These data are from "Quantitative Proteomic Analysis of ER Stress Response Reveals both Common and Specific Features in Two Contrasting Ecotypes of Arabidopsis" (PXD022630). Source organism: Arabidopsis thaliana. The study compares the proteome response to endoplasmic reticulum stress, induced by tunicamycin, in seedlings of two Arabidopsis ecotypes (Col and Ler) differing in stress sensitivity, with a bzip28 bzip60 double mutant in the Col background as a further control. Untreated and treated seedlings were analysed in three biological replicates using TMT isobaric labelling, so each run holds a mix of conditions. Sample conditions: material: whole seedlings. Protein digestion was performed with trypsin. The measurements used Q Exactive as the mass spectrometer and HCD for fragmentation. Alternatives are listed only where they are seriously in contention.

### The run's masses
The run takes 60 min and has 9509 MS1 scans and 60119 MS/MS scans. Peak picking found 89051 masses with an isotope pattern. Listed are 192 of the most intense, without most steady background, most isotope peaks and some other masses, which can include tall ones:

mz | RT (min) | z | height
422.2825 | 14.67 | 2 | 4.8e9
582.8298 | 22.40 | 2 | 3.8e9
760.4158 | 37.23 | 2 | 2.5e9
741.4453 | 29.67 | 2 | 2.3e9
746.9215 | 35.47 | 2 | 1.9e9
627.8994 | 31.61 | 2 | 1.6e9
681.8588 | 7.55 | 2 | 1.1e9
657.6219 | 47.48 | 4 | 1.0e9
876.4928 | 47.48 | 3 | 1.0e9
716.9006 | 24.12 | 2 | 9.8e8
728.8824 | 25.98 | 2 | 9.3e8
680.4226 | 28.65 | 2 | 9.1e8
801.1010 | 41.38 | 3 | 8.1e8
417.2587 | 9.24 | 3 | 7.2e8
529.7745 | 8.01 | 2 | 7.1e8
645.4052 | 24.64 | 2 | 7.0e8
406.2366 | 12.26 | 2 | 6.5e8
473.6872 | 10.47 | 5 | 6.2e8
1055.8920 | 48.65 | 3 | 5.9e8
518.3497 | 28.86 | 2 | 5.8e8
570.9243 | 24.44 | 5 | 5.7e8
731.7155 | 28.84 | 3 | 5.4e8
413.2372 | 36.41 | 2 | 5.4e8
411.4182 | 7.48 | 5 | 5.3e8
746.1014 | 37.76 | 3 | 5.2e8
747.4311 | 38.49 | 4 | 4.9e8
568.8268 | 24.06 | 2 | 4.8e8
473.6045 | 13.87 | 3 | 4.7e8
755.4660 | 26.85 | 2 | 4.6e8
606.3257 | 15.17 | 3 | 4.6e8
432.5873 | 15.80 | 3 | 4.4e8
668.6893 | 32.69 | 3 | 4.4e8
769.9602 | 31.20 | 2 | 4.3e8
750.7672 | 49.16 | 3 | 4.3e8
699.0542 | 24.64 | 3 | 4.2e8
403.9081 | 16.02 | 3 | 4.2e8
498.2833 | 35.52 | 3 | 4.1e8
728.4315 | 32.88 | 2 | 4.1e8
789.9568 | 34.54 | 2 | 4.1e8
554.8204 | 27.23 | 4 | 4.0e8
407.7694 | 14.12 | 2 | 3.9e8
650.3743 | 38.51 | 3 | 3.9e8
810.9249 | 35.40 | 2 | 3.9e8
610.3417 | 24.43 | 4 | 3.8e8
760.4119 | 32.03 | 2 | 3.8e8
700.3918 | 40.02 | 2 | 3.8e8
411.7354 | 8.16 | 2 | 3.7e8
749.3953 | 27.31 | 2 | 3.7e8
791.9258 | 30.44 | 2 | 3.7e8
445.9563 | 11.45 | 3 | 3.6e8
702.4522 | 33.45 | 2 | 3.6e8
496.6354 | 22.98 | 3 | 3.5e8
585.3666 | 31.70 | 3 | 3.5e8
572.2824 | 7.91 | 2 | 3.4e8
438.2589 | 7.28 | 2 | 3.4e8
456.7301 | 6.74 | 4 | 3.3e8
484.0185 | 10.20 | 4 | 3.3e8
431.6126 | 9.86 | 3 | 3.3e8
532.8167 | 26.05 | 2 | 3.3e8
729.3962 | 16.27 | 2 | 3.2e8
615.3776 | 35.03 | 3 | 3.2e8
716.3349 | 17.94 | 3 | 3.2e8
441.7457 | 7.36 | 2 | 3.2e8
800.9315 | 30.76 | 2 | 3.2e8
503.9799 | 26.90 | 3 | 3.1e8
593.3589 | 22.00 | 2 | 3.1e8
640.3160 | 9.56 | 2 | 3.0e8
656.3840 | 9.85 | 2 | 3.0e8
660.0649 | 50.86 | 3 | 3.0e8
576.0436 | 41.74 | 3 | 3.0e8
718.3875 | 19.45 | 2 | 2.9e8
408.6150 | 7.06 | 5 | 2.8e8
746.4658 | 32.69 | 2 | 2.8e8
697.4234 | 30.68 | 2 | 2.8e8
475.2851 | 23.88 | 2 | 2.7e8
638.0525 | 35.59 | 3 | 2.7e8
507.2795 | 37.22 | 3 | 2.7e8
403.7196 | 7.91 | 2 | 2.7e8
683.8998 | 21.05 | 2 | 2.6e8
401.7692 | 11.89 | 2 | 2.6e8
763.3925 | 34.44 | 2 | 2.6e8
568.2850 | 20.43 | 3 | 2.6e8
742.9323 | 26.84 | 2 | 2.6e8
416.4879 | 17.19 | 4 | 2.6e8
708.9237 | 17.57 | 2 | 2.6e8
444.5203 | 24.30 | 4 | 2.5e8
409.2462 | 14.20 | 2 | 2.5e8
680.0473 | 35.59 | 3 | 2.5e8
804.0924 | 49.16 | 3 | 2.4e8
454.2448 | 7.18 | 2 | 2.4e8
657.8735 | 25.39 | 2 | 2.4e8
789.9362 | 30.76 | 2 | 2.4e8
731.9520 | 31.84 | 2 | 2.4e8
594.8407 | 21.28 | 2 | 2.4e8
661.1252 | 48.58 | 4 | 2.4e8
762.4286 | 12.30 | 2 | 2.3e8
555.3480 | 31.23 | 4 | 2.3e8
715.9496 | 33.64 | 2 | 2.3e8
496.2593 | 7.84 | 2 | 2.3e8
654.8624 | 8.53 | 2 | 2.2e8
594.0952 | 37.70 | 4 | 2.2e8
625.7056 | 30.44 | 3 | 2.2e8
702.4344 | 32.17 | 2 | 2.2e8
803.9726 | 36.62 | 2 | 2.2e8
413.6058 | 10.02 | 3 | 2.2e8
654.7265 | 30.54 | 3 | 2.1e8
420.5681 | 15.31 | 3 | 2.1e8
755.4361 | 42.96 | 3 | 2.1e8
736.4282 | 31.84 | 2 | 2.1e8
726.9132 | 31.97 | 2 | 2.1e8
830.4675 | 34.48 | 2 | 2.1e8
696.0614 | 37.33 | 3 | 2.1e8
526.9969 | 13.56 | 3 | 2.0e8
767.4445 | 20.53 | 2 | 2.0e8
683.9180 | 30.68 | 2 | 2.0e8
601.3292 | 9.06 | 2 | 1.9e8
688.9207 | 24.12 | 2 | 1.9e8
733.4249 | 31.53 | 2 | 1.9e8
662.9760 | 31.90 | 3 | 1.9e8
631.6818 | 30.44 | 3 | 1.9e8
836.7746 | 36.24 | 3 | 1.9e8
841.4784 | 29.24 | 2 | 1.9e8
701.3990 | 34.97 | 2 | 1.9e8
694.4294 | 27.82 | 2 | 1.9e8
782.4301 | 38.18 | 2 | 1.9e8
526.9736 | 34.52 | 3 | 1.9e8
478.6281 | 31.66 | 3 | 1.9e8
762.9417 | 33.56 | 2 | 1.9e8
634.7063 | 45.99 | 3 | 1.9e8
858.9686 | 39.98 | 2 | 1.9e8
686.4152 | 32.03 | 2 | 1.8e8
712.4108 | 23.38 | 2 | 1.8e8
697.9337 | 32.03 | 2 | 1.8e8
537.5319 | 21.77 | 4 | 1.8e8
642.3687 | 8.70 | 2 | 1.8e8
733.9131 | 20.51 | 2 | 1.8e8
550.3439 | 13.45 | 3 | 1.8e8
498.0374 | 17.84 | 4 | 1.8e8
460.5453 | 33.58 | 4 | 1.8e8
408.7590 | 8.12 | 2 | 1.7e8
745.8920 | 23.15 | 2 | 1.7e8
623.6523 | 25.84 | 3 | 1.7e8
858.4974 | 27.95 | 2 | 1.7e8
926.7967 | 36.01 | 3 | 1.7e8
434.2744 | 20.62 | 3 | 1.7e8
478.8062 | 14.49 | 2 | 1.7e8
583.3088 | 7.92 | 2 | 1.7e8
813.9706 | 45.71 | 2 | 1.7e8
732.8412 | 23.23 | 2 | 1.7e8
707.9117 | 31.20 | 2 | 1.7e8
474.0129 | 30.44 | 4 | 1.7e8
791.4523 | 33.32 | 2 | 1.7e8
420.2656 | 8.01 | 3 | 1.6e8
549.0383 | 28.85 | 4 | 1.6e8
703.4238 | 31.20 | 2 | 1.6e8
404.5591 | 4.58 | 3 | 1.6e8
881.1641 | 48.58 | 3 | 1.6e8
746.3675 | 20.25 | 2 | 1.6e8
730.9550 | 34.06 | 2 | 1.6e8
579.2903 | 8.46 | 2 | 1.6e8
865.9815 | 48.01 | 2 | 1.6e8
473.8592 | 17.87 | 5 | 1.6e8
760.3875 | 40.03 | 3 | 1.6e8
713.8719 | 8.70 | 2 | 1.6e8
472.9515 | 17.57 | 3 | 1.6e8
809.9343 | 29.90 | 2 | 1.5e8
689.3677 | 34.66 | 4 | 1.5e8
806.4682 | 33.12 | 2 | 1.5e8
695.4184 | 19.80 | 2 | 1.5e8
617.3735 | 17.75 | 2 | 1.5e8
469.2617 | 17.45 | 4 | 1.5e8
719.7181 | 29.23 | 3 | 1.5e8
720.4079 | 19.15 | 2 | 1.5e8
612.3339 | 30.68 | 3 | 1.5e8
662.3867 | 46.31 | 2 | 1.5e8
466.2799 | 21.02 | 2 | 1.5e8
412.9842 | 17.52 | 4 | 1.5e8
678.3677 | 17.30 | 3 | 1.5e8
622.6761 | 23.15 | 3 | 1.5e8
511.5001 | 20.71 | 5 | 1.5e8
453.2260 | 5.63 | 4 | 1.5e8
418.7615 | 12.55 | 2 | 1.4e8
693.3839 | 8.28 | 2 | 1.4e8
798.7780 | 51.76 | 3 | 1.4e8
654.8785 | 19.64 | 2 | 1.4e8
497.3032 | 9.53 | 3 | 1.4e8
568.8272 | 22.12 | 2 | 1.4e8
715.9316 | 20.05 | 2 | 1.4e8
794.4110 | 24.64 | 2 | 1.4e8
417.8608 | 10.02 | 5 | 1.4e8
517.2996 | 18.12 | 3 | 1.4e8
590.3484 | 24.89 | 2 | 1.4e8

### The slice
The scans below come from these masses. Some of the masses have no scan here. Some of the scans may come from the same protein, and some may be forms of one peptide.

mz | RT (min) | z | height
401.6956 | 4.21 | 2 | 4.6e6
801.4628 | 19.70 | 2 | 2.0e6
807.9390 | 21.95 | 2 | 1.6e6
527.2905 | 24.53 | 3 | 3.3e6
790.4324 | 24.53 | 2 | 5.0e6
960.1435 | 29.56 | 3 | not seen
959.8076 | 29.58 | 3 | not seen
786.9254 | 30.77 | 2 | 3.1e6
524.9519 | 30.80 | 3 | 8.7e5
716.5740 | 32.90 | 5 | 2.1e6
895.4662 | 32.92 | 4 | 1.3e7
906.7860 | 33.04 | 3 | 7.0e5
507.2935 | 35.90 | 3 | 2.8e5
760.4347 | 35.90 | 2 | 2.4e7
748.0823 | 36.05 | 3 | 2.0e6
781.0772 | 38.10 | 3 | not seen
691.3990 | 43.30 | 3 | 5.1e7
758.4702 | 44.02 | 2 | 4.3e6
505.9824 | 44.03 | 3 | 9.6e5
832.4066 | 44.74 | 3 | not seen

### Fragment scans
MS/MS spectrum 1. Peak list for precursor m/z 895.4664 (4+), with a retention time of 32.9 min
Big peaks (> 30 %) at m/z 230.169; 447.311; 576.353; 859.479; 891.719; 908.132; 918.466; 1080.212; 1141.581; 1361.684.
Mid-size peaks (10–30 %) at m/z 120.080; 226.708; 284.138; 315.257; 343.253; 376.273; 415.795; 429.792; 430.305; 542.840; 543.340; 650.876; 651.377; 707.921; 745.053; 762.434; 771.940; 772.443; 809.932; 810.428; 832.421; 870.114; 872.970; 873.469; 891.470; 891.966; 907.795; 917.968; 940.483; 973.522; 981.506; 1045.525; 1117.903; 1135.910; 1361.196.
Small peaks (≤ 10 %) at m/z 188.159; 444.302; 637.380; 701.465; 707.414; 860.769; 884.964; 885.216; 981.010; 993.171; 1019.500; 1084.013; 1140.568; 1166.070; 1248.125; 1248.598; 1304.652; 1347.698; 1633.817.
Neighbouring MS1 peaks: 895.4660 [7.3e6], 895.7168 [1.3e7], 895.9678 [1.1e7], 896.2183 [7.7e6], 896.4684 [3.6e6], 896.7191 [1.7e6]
Matched peaks: 376.273 (y1), 447.311 (y2), 576.353 (y3), 762.434 (y4), 859.479 (y5), 973.522 (y6), 1347.698 (y9), 809.932 (y11^2+), 917.968 (y13^2+), 1248.125 (y19^2+), 832.421 (y19^3+), 343.253 (b1), 444.302 (b2), 429.792 (b4^2+), 542.840 (b6^2+), 650.876 (b8^2+), 707.414 (b9^2+), 771.940 (b10^2+), 872.970 (b12^2+), 981.010 (b14^2+), 315.257 (a1), 120.080 (imm F), 230.169 (intact tag), 543.340 (b6^2+ isotope), 651.377 (b8^2+ isotope), 707.921 (b9^2+ isotope), 772.443 (b10^2+ isotope), 810.428 (y11^2+ isotope), 873.469 (b12^2+ isotope), 981.506 (b14^2+ isotope)
Sequence: (tmt)-ITGK(tmt)PESEIESDTDRDNFLNPWEAK(tmt)
Assignment confidence: 99%
Source protein: Protein-lysine N-methyltransferase AT9943_LOCUS4789 (AT9943_LOCUS4789, A0A7G2E4J1)

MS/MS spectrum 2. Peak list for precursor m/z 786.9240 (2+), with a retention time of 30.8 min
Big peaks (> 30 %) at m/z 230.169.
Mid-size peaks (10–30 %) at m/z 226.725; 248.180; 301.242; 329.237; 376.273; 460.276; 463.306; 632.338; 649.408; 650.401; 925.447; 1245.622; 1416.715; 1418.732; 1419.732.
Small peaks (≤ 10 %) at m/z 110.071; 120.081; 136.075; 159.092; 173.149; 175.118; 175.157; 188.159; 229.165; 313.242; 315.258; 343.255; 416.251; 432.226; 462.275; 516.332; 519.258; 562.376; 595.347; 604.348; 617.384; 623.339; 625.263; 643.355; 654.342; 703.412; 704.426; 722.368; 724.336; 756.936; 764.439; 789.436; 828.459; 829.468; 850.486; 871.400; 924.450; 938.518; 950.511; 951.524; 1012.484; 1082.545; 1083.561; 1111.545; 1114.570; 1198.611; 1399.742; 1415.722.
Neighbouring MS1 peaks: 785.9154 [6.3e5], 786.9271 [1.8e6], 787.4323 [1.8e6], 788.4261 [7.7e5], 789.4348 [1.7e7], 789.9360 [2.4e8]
Matched peaks: 376.273 (y1), 463.306 (y2), 562.376 (y3), 649.408 (y4), 764.439 (y5), 950.511 (y6), 329.237 (b1), 460.276 (b2), 623.339 (b3), 924.450 (b5), 301.242 (a1), 595.347 (a3), 136.075 (imm Y), 159.092 (imm W), 230.169 (intact tag), 650.401 (y4 isotope)
Sequence: (tmt)-VMYWDSVSK(tmt)
Assignment confidence: 99%
Source protein: Protein-lysine N-methyltransferase AT9943_LOCUS4789 (AT9943_LOCUS4789, A0A7G2E4J1)

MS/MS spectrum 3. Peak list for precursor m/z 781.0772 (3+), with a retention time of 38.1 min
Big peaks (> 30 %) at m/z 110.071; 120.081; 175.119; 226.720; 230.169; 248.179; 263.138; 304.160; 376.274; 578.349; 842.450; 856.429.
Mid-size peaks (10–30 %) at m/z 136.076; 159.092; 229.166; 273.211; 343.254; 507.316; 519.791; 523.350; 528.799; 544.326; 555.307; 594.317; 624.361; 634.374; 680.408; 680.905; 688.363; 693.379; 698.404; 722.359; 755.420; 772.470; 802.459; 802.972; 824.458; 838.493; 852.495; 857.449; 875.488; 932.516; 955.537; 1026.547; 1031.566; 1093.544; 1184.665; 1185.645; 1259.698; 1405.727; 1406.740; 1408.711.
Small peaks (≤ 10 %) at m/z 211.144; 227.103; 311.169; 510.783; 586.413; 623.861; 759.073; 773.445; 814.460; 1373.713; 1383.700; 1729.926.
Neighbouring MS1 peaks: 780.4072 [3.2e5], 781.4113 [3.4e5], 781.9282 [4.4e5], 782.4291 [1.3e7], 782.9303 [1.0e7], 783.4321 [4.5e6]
Matched peaks: 376.274 (y1), 507.316 (y2), 578.349 (y3), 693.379 (y4), 856.429 (y5), 1026.547 (y7), 343.254 (b1), 544.326 (b3), 698.404 (b5), 755.420 (b6), 842.450 (b7), 955.537 (b8), 1184.665 (b11), 624.361 (b4-NH3), 824.458 (b7-H2O), 814.460 (a7), 136.076 (imm Y), 230.169 (intact tag)
Sequence: (tmt)-INSPGGSITAGMGIYDAMK(tmt)
Assignment confidence: 99%
Source protein: Protein-lysine N-methyltransferase AT9943_LOCUS4789 (AT9943_LOCUS4789, A0A7G2E4J1)

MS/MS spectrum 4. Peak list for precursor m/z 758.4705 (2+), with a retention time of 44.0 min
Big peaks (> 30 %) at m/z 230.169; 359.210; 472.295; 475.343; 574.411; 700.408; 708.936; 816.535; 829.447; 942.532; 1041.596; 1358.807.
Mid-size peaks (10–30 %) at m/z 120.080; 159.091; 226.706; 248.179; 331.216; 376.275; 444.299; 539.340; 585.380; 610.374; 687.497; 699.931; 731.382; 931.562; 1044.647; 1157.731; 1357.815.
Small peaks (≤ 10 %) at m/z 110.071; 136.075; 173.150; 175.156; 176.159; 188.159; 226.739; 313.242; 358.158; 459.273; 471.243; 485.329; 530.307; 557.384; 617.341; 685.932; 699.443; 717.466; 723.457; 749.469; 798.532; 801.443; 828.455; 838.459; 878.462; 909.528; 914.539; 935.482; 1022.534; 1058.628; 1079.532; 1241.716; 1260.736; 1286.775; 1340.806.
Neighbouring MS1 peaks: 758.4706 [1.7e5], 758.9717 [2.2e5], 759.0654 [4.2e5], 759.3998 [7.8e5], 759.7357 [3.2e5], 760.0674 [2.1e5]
Matched peaks: 475.343 (y2), 574.411 (y3), 687.497 (y4), 816.535 (y5), 931.562 (y6), 1044.647 (y7), 1157.731 (y8), 359.210 (b1), 472.295 (b2), 585.380 (b3), 700.408 (b4), 829.447 (b5), 942.532 (b6), 1041.596 (b7), 699.931 (b8^2+), 798.532 (y5-H2O), 914.539 (y6-NH3), 331.216 (a1), 444.299 (a2), 557.384 (a3), 801.443 (a5), 749.469 (precursor-H2O^2+), 358.158 (int. LDE), 471.243 (int. LLDE), 230.169 (intact tag)
Sequence: (tmt)-ELLDEIVK(tmt)V
Assignment confidence: 99%
Source protein: UGT78D1 (AXX17_At1g31020, A0A178W6E8)
Probable second peptide in the scan: (tmt)-SAAASNFGSGWTWLAYK(tmt)/3 at m/z 759.07, with 376.275 (y1), 459.273 (b3), 530.307 (b4), 539.340 (y2), 610.374 (y3), 617.341 (b5), 723.457 (y4), 731.382 (b6), 878.462 (b7), 909.528 (y5), 935.482 (b8), 1079.532 (b10)

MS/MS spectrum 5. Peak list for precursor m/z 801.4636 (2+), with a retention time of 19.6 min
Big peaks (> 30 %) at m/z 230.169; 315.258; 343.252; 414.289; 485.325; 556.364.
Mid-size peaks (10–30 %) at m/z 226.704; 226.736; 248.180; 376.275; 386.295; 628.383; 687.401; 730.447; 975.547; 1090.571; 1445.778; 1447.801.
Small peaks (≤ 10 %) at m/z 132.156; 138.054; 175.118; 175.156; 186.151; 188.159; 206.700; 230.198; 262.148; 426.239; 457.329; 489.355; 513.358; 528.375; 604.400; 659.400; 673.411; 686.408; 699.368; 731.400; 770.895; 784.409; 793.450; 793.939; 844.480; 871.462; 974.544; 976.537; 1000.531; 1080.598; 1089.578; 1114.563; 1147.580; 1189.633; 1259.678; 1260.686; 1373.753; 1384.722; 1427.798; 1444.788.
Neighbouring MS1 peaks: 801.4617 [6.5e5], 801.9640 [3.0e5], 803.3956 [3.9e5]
Matched peaks: 376.275 (y1), 489.355 (y2), 974.544 (y7), 1089.578 (y8), 1259.678 (y10), 343.252 (b1), 414.289 (b2), 513.358 (b3), 628.383 (b4), 871.462 (b7), 315.258 (a1), 386.295 (a2), 230.169 (intact tag)
Sequence: (tmt)-IAVDGGEQNLK(tmt)
Assignment confidence: 99%
Source protein: hypothetical protein (AT9943_LOCUS3624, A0A7G2DZW6)

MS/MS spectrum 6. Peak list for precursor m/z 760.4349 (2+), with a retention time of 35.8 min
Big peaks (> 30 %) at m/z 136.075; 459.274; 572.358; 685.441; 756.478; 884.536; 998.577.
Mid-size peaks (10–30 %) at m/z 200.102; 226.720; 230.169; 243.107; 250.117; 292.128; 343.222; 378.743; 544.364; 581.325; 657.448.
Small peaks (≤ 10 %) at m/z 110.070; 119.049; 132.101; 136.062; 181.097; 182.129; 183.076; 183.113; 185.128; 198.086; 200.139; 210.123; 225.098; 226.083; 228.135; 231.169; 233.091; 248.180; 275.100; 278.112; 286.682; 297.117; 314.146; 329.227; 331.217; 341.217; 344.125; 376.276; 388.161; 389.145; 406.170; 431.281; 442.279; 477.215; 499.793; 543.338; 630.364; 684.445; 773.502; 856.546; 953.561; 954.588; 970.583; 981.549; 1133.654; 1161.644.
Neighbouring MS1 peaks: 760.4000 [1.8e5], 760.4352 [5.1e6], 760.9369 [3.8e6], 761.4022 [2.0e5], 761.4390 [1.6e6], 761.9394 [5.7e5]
Matched peaks: 132.101 (y1), 231.169 (y2), 331.217 (b1), 459.274 (b2), 572.358 (b3), 685.441 (b4), 756.478 (b5), 884.536 (b6), 998.577 (b7), 1161.644 (b8), 341.217 (y3-H2O), 981.549 (b7-NH3), 431.281 (a2), 544.364 (a3), 657.448 (a4), 856.546 (a6), 970.583 (a7), 1133.654 (a8), 185.128 (int. IA), 200.102 (int. AQ), 200.139 (int. QV-CO), 228.135 (int. QV), 243.107 (int. QN), 250.117 (int. NY-CO), 278.112 (int. NY), 292.128 (int. YQ), 314.146 (int. AQN), 406.170 (int. QNY), 136.075 (imm Y), 230.169 (intact tag)
Sequence: (tmt)-TQLIAQNYQVI
Assignment confidence: 99%
Source protein: Coatomer subunit delta (At5g05010, Q93Y22)

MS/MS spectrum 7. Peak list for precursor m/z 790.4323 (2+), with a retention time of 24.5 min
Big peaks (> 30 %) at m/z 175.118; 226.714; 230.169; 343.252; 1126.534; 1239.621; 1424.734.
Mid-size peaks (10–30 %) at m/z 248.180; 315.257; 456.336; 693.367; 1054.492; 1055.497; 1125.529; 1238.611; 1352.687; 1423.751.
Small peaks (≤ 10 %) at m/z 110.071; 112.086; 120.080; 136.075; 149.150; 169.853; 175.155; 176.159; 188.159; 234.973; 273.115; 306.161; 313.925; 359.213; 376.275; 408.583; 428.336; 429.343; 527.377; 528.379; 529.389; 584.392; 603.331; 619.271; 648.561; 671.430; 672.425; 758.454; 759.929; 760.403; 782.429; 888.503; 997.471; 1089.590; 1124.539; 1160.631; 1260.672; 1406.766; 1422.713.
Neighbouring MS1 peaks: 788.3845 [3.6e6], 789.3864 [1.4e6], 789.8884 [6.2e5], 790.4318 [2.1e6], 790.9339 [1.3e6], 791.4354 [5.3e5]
Matched peaks: 175.118 (y1), 693.367 (y7), 1124.539 (y12), 343.252 (b1), 456.336 (b2), 527.377 (b3), 584.392 (b4), 671.430 (b5), 758.454 (b6), 315.257 (a1), 428.336 (a2), 273.115 (int. GGSA), 112.086 (imm R-NH3), 120.080 (imm F), 230.169 (intact tag), 672.425 (b5 isotope)
Sequence: (tmt)-LIAGSSEGGSAVFR
Assignment confidence: 99%
Source protein: Aspartate--tRNA ligase 1, cytoplasmic (At4g26870, Q8H104)

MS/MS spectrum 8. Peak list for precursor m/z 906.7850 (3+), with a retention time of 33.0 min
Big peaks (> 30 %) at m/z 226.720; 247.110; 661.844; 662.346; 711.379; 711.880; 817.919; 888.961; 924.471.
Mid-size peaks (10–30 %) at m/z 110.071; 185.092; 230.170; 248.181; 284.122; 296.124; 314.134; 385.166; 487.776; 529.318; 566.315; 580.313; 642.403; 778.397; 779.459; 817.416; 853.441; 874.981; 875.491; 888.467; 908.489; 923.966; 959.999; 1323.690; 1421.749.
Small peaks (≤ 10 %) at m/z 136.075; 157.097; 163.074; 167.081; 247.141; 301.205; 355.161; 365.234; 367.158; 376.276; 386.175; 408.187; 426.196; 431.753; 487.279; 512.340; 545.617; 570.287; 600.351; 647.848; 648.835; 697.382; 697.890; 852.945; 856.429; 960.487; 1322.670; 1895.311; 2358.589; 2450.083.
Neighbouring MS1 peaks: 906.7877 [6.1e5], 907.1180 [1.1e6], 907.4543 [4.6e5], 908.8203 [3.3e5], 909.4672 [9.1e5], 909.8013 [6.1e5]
Matched peaks: 247.110 (y2), 301.205 (b1), 529.318 (b3), 642.403 (b4), 779.459 (b5), 487.279 (b7^2+), 580.313 (b8^2+), 1322.670 (b9), 661.844 (b9^2+), 1421.749 (b10), 711.379 (b10^2+), 817.416 (b12^2+), 852.945 (b13^2+), 888.467 (b14^2+), 923.966 (b15^2+), 284.122 (int. PDA), 296.124 (int. PSE-H2O), 314.134 (int. PSE), 355.161 (int. PDAA), 385.166 (int. APSE), 426.196 (int. PDAAA), 110.071 (imm H), 136.075 (imm Y), 230.170 (intact tag), 386.175 (int. APSE isotope), 662.346 (b9^2+ isotope), 888.961 (b14^2+ isotope), 1323.690 (b9 isotope)
Sequence: (tmt)-AVEIHHGWYVPDAAAAAPSEAVPM
Assignment confidence: 99%
Source protein: Small ribosomal subunit protein bS20c (RPS20, Q9ASV6)

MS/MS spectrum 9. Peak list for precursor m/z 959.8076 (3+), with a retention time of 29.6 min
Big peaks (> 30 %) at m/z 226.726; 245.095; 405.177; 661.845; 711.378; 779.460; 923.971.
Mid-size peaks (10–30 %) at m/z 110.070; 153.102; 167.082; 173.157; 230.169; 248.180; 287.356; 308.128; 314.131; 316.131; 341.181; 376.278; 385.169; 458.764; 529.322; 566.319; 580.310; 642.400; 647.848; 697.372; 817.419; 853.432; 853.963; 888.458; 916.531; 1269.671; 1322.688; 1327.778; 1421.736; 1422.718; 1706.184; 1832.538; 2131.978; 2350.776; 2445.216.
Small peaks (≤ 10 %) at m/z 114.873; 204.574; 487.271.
Matched peaks: 308.128 (y3), 405.177 (y4), 529.322 (b3), 642.400 (b4), 779.460 (b5), 916.531 (b6), 458.764 (b6^2+), 487.271 (b7^2+), 580.310 (b8^2+), 1322.688 (b9), 661.845 (b9^2+), 1421.736 (b10), 711.378 (b10^2+), 817.419 (b12^2+), 888.458 (b14^2+), 923.971 (b15^2+), 341.181 (y4-CH4SO), 245.095 (int. PM(ox)), 314.131 (int. PSE), 316.131 (int. PM(ox)A), 385.169 (int. APSE), 110.070 (imm H), 230.169 (intact tag), 1422.718 (b10 isotope)
Sequence: (tmt)-AVEIHHGWYVPDAAAAAPSEAVPM(ox)AA via the M+1 peak
Assignment confidence: 99%
Source protein: Small ribosomal subunit protein bS20c (RPS20, Q9ASV6)

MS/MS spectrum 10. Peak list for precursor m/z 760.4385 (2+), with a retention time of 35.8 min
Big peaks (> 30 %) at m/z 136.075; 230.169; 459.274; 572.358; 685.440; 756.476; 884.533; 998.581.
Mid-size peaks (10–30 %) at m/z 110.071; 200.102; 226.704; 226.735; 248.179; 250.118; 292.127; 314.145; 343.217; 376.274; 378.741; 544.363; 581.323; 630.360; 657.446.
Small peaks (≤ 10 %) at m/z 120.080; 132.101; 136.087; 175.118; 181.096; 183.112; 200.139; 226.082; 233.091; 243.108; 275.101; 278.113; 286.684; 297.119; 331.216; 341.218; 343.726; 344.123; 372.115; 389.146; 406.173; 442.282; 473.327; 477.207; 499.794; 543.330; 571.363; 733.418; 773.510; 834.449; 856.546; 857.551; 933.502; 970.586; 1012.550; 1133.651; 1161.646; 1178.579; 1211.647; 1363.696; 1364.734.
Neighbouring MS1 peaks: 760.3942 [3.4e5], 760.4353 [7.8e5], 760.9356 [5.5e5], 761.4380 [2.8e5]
The same precursor as scan 6 and at about the same time. Shared peaks include that scan's b2, b3, b4, b5, b6, b7, b8 and y1.
Matched peaks: 132.101 (y1), 331.216 (b1), 459.274 (b2), 572.358 (b3), 685.440 (b4), 756.476 (b5), 884.533 (b6), 998.581 (b7), 1161.646 (b8), 341.218 (y3-H2O), 544.363 (a3), 657.446 (a4), 856.546 (a6), 970.586 (a7), 1133.651 (a8), 200.102 (int. AQ), 243.108 (int. QN), 250.118 (int. NY-CO), 278.113 (int. NY), 292.127 (int. YQ), 314.145 (int. AQN), 406.173 (int. QNY), 477.207 (int. AQNY), 136.075 (imm Y), 230.169 (intact tag), 857.551 (a6 isotope)
Sequence: (tmt)-TQLIAQNYQVI
Assignment confidence: 90%
Source protein: Coatomer subunit delta (At5g05010, Q93Y22)

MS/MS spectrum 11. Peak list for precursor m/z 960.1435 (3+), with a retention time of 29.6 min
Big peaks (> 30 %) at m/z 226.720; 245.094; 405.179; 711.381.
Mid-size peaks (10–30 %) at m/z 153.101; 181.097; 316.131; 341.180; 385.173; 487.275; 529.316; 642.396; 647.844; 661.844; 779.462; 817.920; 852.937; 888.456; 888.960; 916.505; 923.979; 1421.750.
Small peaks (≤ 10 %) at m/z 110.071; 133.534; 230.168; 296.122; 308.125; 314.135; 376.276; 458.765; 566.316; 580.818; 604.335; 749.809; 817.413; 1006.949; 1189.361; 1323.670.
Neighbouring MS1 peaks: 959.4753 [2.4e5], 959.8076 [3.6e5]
Matched peaks: 308.125 (y3), 405.179 (y4), 529.316 (b3), 642.396 (b4), 779.462 (b5), 916.505 (b6), 458.765 (b6^2+), 487.275 (b7^2+), 661.844 (b9^2+), 1421.750 (b10), 711.381 (b10^2+), 817.413 (b12^2+), 852.937 (b13^2+), 888.456 (b14^2+), 923.979 (b15^2+), 341.180 (y4-CH4SO), 245.094 (int. PM(ox)), 296.122 (int. PSE-H2O), 314.135 (int. PSE), 316.131 (int. PM(ox)A), 385.173 (int. APSE), 110.071 (imm H), 230.168 (intact tag), 817.920 (b12^2+ isotope), 888.960 (b14^2+ isotope)
Sequence: (tmt)-AVEIHHGWYVPDAAAAAPSEAVPM(ox)AA via the M+2 peak
Assignment confidence: 99%
Source protein: Small ribosomal subunit protein bS20c (RPS20, Q9ASV6)

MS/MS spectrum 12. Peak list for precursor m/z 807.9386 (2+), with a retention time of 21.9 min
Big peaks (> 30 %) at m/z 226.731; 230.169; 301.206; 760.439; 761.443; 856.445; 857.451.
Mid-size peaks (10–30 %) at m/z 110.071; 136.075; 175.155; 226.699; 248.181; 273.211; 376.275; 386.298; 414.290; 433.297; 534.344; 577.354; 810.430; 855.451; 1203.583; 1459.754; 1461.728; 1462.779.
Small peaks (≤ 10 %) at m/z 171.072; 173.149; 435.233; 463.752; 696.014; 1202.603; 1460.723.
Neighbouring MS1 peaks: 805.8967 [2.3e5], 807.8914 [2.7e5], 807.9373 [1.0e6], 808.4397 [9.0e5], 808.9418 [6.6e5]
Matched peaks: 376.275 (y1), 433.297 (y2), 534.344 (y3), 760.439 (y5), 301.206 (b1), 414.290 (b2), 577.354 (b3), 855.451 (b5), 857.451 (y6-H2O), 273.211 (a1), 386.298 (a2), 136.075 (imm Y), 230.169 (intact tag)
Sequence: (tmt)-AIYYDPETGK(tmt)
Assignment confidence: 99%
Source protein: Ferredoxin--NADP reductase, root isozyme 1, chloroplastic (RFNR1, Q9M0V6)

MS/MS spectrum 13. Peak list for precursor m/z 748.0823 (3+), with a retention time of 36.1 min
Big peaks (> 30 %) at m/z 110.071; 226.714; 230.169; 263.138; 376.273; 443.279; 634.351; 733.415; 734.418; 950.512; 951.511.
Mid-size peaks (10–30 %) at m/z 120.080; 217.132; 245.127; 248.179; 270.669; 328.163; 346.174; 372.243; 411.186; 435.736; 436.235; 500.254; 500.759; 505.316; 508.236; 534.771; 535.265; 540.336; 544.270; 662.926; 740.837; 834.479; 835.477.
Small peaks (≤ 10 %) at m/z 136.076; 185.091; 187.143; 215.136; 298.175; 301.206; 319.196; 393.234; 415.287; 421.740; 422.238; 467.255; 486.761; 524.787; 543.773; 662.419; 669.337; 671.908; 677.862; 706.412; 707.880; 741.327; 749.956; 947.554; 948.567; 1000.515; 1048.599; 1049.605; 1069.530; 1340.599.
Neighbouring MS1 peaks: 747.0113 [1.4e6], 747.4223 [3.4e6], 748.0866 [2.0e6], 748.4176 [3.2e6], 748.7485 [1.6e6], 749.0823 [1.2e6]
Matched peaks: 376.273 (y1), 505.316 (y2), 634.351 (y3), 733.415 (y4), 834.479 (y5), 947.554 (y6), 1048.599 (y7), 301.206 (b1), 372.243 (b2), 443.279 (b3), 540.336 (b4), 835.477 (b7), 950.512 (b8), 415.287 (a3), 187.143 (int. TL-CO), 215.136 (int. TL), 217.132 (int. PF-CO), 245.127 (int. PF), 328.163 (int. PFT-H2O), 346.174 (int. PFT), 411.186 (int. PPTD), 508.236 (int. PPPTD), 120.080 (imm F), 230.169 (intact tag), 1049.605 (y7 isotope)
Sequence: (tmt)-AAAPPPTDPFTLTVEEK(tmt)
Assignment confidence: 99%
Source protein: Coatomer subunit delta (At5g05010, Q93Y22)

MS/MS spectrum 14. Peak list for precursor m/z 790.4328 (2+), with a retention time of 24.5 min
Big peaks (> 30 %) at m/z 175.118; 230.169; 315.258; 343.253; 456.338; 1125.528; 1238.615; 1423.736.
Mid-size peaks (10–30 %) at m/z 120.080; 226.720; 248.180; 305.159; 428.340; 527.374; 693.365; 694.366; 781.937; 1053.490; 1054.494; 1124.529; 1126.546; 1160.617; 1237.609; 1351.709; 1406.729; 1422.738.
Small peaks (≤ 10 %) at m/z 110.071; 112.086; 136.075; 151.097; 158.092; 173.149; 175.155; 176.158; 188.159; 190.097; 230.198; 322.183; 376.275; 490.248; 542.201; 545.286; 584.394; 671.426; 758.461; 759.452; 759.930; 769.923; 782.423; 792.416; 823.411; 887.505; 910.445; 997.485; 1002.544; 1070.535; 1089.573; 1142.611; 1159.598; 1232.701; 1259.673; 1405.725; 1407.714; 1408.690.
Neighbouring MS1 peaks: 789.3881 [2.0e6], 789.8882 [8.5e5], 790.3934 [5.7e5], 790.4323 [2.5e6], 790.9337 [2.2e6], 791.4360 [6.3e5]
Same precursor as scan 7 and at about the same time. Recurring here: that scan's b2, b3, b4, b5, b6, y1, y7 and y12.
Matched peaks: 175.118 (y1), 322.183 (y2), 693.365 (y7), 1053.490 (y11), 1124.529 (y12), 1237.609 (y13), 343.253 (b1), 456.338 (b2), 527.374 (b3), 584.394 (b4), 671.426 (b5), 758.461 (b6), 887.505 (b7), 1159.598 (b11), 158.092 (y1-NH3), 305.159 (y2-NH3), 315.258 (a1), 428.340 (a2), 112.086 (imm R-NH3), 120.080 (imm F), 230.169 (intact tag)
Sequence: (tmt)-LIAGSSEGGSAVFR
Assignment confidence: 99%
Source protein: Aspartate--tRNA ligase 1, cytoplasmic (At4g26870, Q8H104)

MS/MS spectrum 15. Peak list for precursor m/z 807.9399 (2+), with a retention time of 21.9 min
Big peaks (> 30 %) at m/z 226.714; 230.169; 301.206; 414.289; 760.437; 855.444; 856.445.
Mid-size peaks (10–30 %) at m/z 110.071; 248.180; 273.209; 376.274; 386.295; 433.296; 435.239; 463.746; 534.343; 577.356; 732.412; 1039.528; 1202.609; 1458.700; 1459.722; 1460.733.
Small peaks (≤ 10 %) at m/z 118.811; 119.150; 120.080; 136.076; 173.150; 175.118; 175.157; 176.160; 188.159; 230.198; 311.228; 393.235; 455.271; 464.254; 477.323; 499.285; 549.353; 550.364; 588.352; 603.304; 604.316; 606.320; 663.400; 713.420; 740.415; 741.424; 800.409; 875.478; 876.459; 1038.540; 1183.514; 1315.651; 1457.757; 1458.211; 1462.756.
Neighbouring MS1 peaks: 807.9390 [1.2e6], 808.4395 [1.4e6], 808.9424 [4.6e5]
Same precursor as scan 12 and at about the same time. Shared peaks include that scan's b1, b2, b3, b5, y1, y2, y3 and y5.
Matched peaks: 376.274 (y1), 433.296 (y2), 534.343 (y3), 760.437 (y5), 1038.540 (y7), 301.206 (b1), 414.289 (b2), 577.356 (b3), 740.415 (b4), 855.444 (b5), 273.209 (a1), 386.295 (a2), 549.353 (a3), 136.076 (imm Y), 230.169 (intact tag), 550.364 (a3 isotope)
Sequence: (tmt)-AIYYDPETGK(tmt)
Assignment confidence: 99%
Source protein: Ferredoxin--NADP reductase, root isozyme 1, chloroplastic (RFNR1, Q9M0V6)

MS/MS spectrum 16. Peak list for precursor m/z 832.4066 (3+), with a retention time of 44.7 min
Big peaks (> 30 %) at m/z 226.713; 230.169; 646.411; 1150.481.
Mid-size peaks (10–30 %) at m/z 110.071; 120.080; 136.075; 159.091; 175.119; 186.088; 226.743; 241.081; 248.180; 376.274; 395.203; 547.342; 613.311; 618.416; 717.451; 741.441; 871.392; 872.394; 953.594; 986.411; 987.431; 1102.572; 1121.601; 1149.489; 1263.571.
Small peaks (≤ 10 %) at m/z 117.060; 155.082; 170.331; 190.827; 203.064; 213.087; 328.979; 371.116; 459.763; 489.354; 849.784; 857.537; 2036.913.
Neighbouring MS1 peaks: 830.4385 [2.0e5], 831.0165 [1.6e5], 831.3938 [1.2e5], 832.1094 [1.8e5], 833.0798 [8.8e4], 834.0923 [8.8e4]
Matched peaks: 175.119 (y1), 395.203 (y3), 613.311 (y5), 871.392 (y7), 986.411 (y8), 1149.489 (y9), 547.342 (b3), 646.411 (b4), 717.451 (b5), 1102.572 (b9-H2O), 618.416 (a4), 120.080 (imm F), 136.075 (imm Y), 230.169 (intact tag), 872.394 (y7 isotope), 1150.481 (y9 isotope)
Sequence: (tmt)-FLGVANSDSLLYDEEFAGYR
Assignment confidence: 90%
Source protein: Ferredoxin--NADP reductase, root isozyme 1, chloroplastic (RFNR1, Q9M0V6)

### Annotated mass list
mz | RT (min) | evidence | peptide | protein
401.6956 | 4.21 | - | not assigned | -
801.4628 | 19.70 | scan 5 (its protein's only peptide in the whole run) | (tmt)-IAVDGGEQNLK(tmt) | hypothetical protein (A0A7G2DZW6) (rests on one peptide)
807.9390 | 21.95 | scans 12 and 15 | (tmt)-AIYYDPETGK(tmt) | RFNR1
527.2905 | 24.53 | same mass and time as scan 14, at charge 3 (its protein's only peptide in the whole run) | (tmt)-LIAGSSEGGSAVFR | At4g26870 (rests on one peptide)
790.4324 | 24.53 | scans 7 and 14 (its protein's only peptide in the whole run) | (tmt)-LIAGSSEGGSAVFR | At4g26870 (rests on one peptide)
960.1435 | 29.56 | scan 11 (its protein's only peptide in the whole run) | (tmt)-AVEIHHGWYVPDAAAAAPSEAVPM(ox)AA via the M+2 peak | RPS20 (rests on one peptide)
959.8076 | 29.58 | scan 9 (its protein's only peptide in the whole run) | (tmt)-AVEIHHGWYVPDAAAAAPSEAVPM(ox)AA via the M+1 peak | RPS20 (rests on one peptide)
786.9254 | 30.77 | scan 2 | (tmt)-VMYWDSVSK(tmt) | Protein-lysine N-methyltransferase AT9943_LOCUS4789 (A0A7G2E4J1)
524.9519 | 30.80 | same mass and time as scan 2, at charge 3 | (tmt)-VMYWDSVSK(tmt) | Protein-lysine N-methyltransferase AT9943_LOCUS4789 (A0A7G2E4J1)
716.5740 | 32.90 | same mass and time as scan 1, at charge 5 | (tmt)-ITGK(tmt)PESEIESDTDRDNFLNPWEAK(tmt) | Protein-lysine N-methyltransferase AT9943_LOCUS4789 (A0A7G2E4J1)
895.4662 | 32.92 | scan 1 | (tmt)-ITGK(tmt)PESEIESDTDRDNFLNPWEAK(tmt) | Protein-lysine N-methyltransferase AT9943_LOCUS4789 (A0A7G2E4J1)
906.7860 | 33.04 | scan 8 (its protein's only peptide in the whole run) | (tmt)-AVEIHHGWYVPDAAAAAPSEAVPM | RPS20 (rests on one peptide)
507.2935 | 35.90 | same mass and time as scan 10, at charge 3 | (tmt)-TQLIAQNYQVI | At5g05010
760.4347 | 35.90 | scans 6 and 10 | (tmt)-TQLIAQNYQVI | At5g05010
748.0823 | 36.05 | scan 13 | (tmt)-AAAPPPTDPFTLTVEEK(tmt) | At5g05010
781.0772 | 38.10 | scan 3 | (tmt)-INSPGGSITAGMGIYDAMK(tmt) | Protein-lysine N-methyltransferase AT9943_LOCUS4789 (A0A7G2E4J1)
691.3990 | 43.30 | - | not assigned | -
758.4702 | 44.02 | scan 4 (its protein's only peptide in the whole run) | (tmt)-ELLDEIVK(tmt)V | UGT78D1 (A0A178W6E8) (rests on one peptide)
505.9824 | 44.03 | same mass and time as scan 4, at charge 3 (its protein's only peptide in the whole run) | (tmt)-ELLDEIVK(tmt)V | UGT78D1 (A0A178W6E8) (rests on one peptide)
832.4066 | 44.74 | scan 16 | (tmt)-FLGVANSDSLLYDEEFAGYR | RFNR1

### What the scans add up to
- Scans 1, 2 and 3: 3 peptides of Protein-lysine N-methyltransferase AT9943_LOCUS4789 (AT9943_LOCUS4789, A0A7G2E4J1). These scans cover residues 259-267, 444-462 and 537-561 of its 623 residues.
- Scans 6, 10 and 13: 2 peptides of Coatomer subunit delta (At5g05010, Q93Y22). These scans cover residues 276-292 and 517-527 of its 527 residues.
- Scans 8, 9 and 11: 2 peptides of Small ribosomal subunit protein bS20c (RPS20, Q9ASV6). These scans cover residues 177-202 of its 202 residues.
- Scans 12, 15 and 16: 2 peptides of Ferredoxin--NADP reductase, root isozyme 1, chloroplastic (RFNR1, Q9M0V6). These scans cover residues 178-187 and 266-285 of its 378 residues.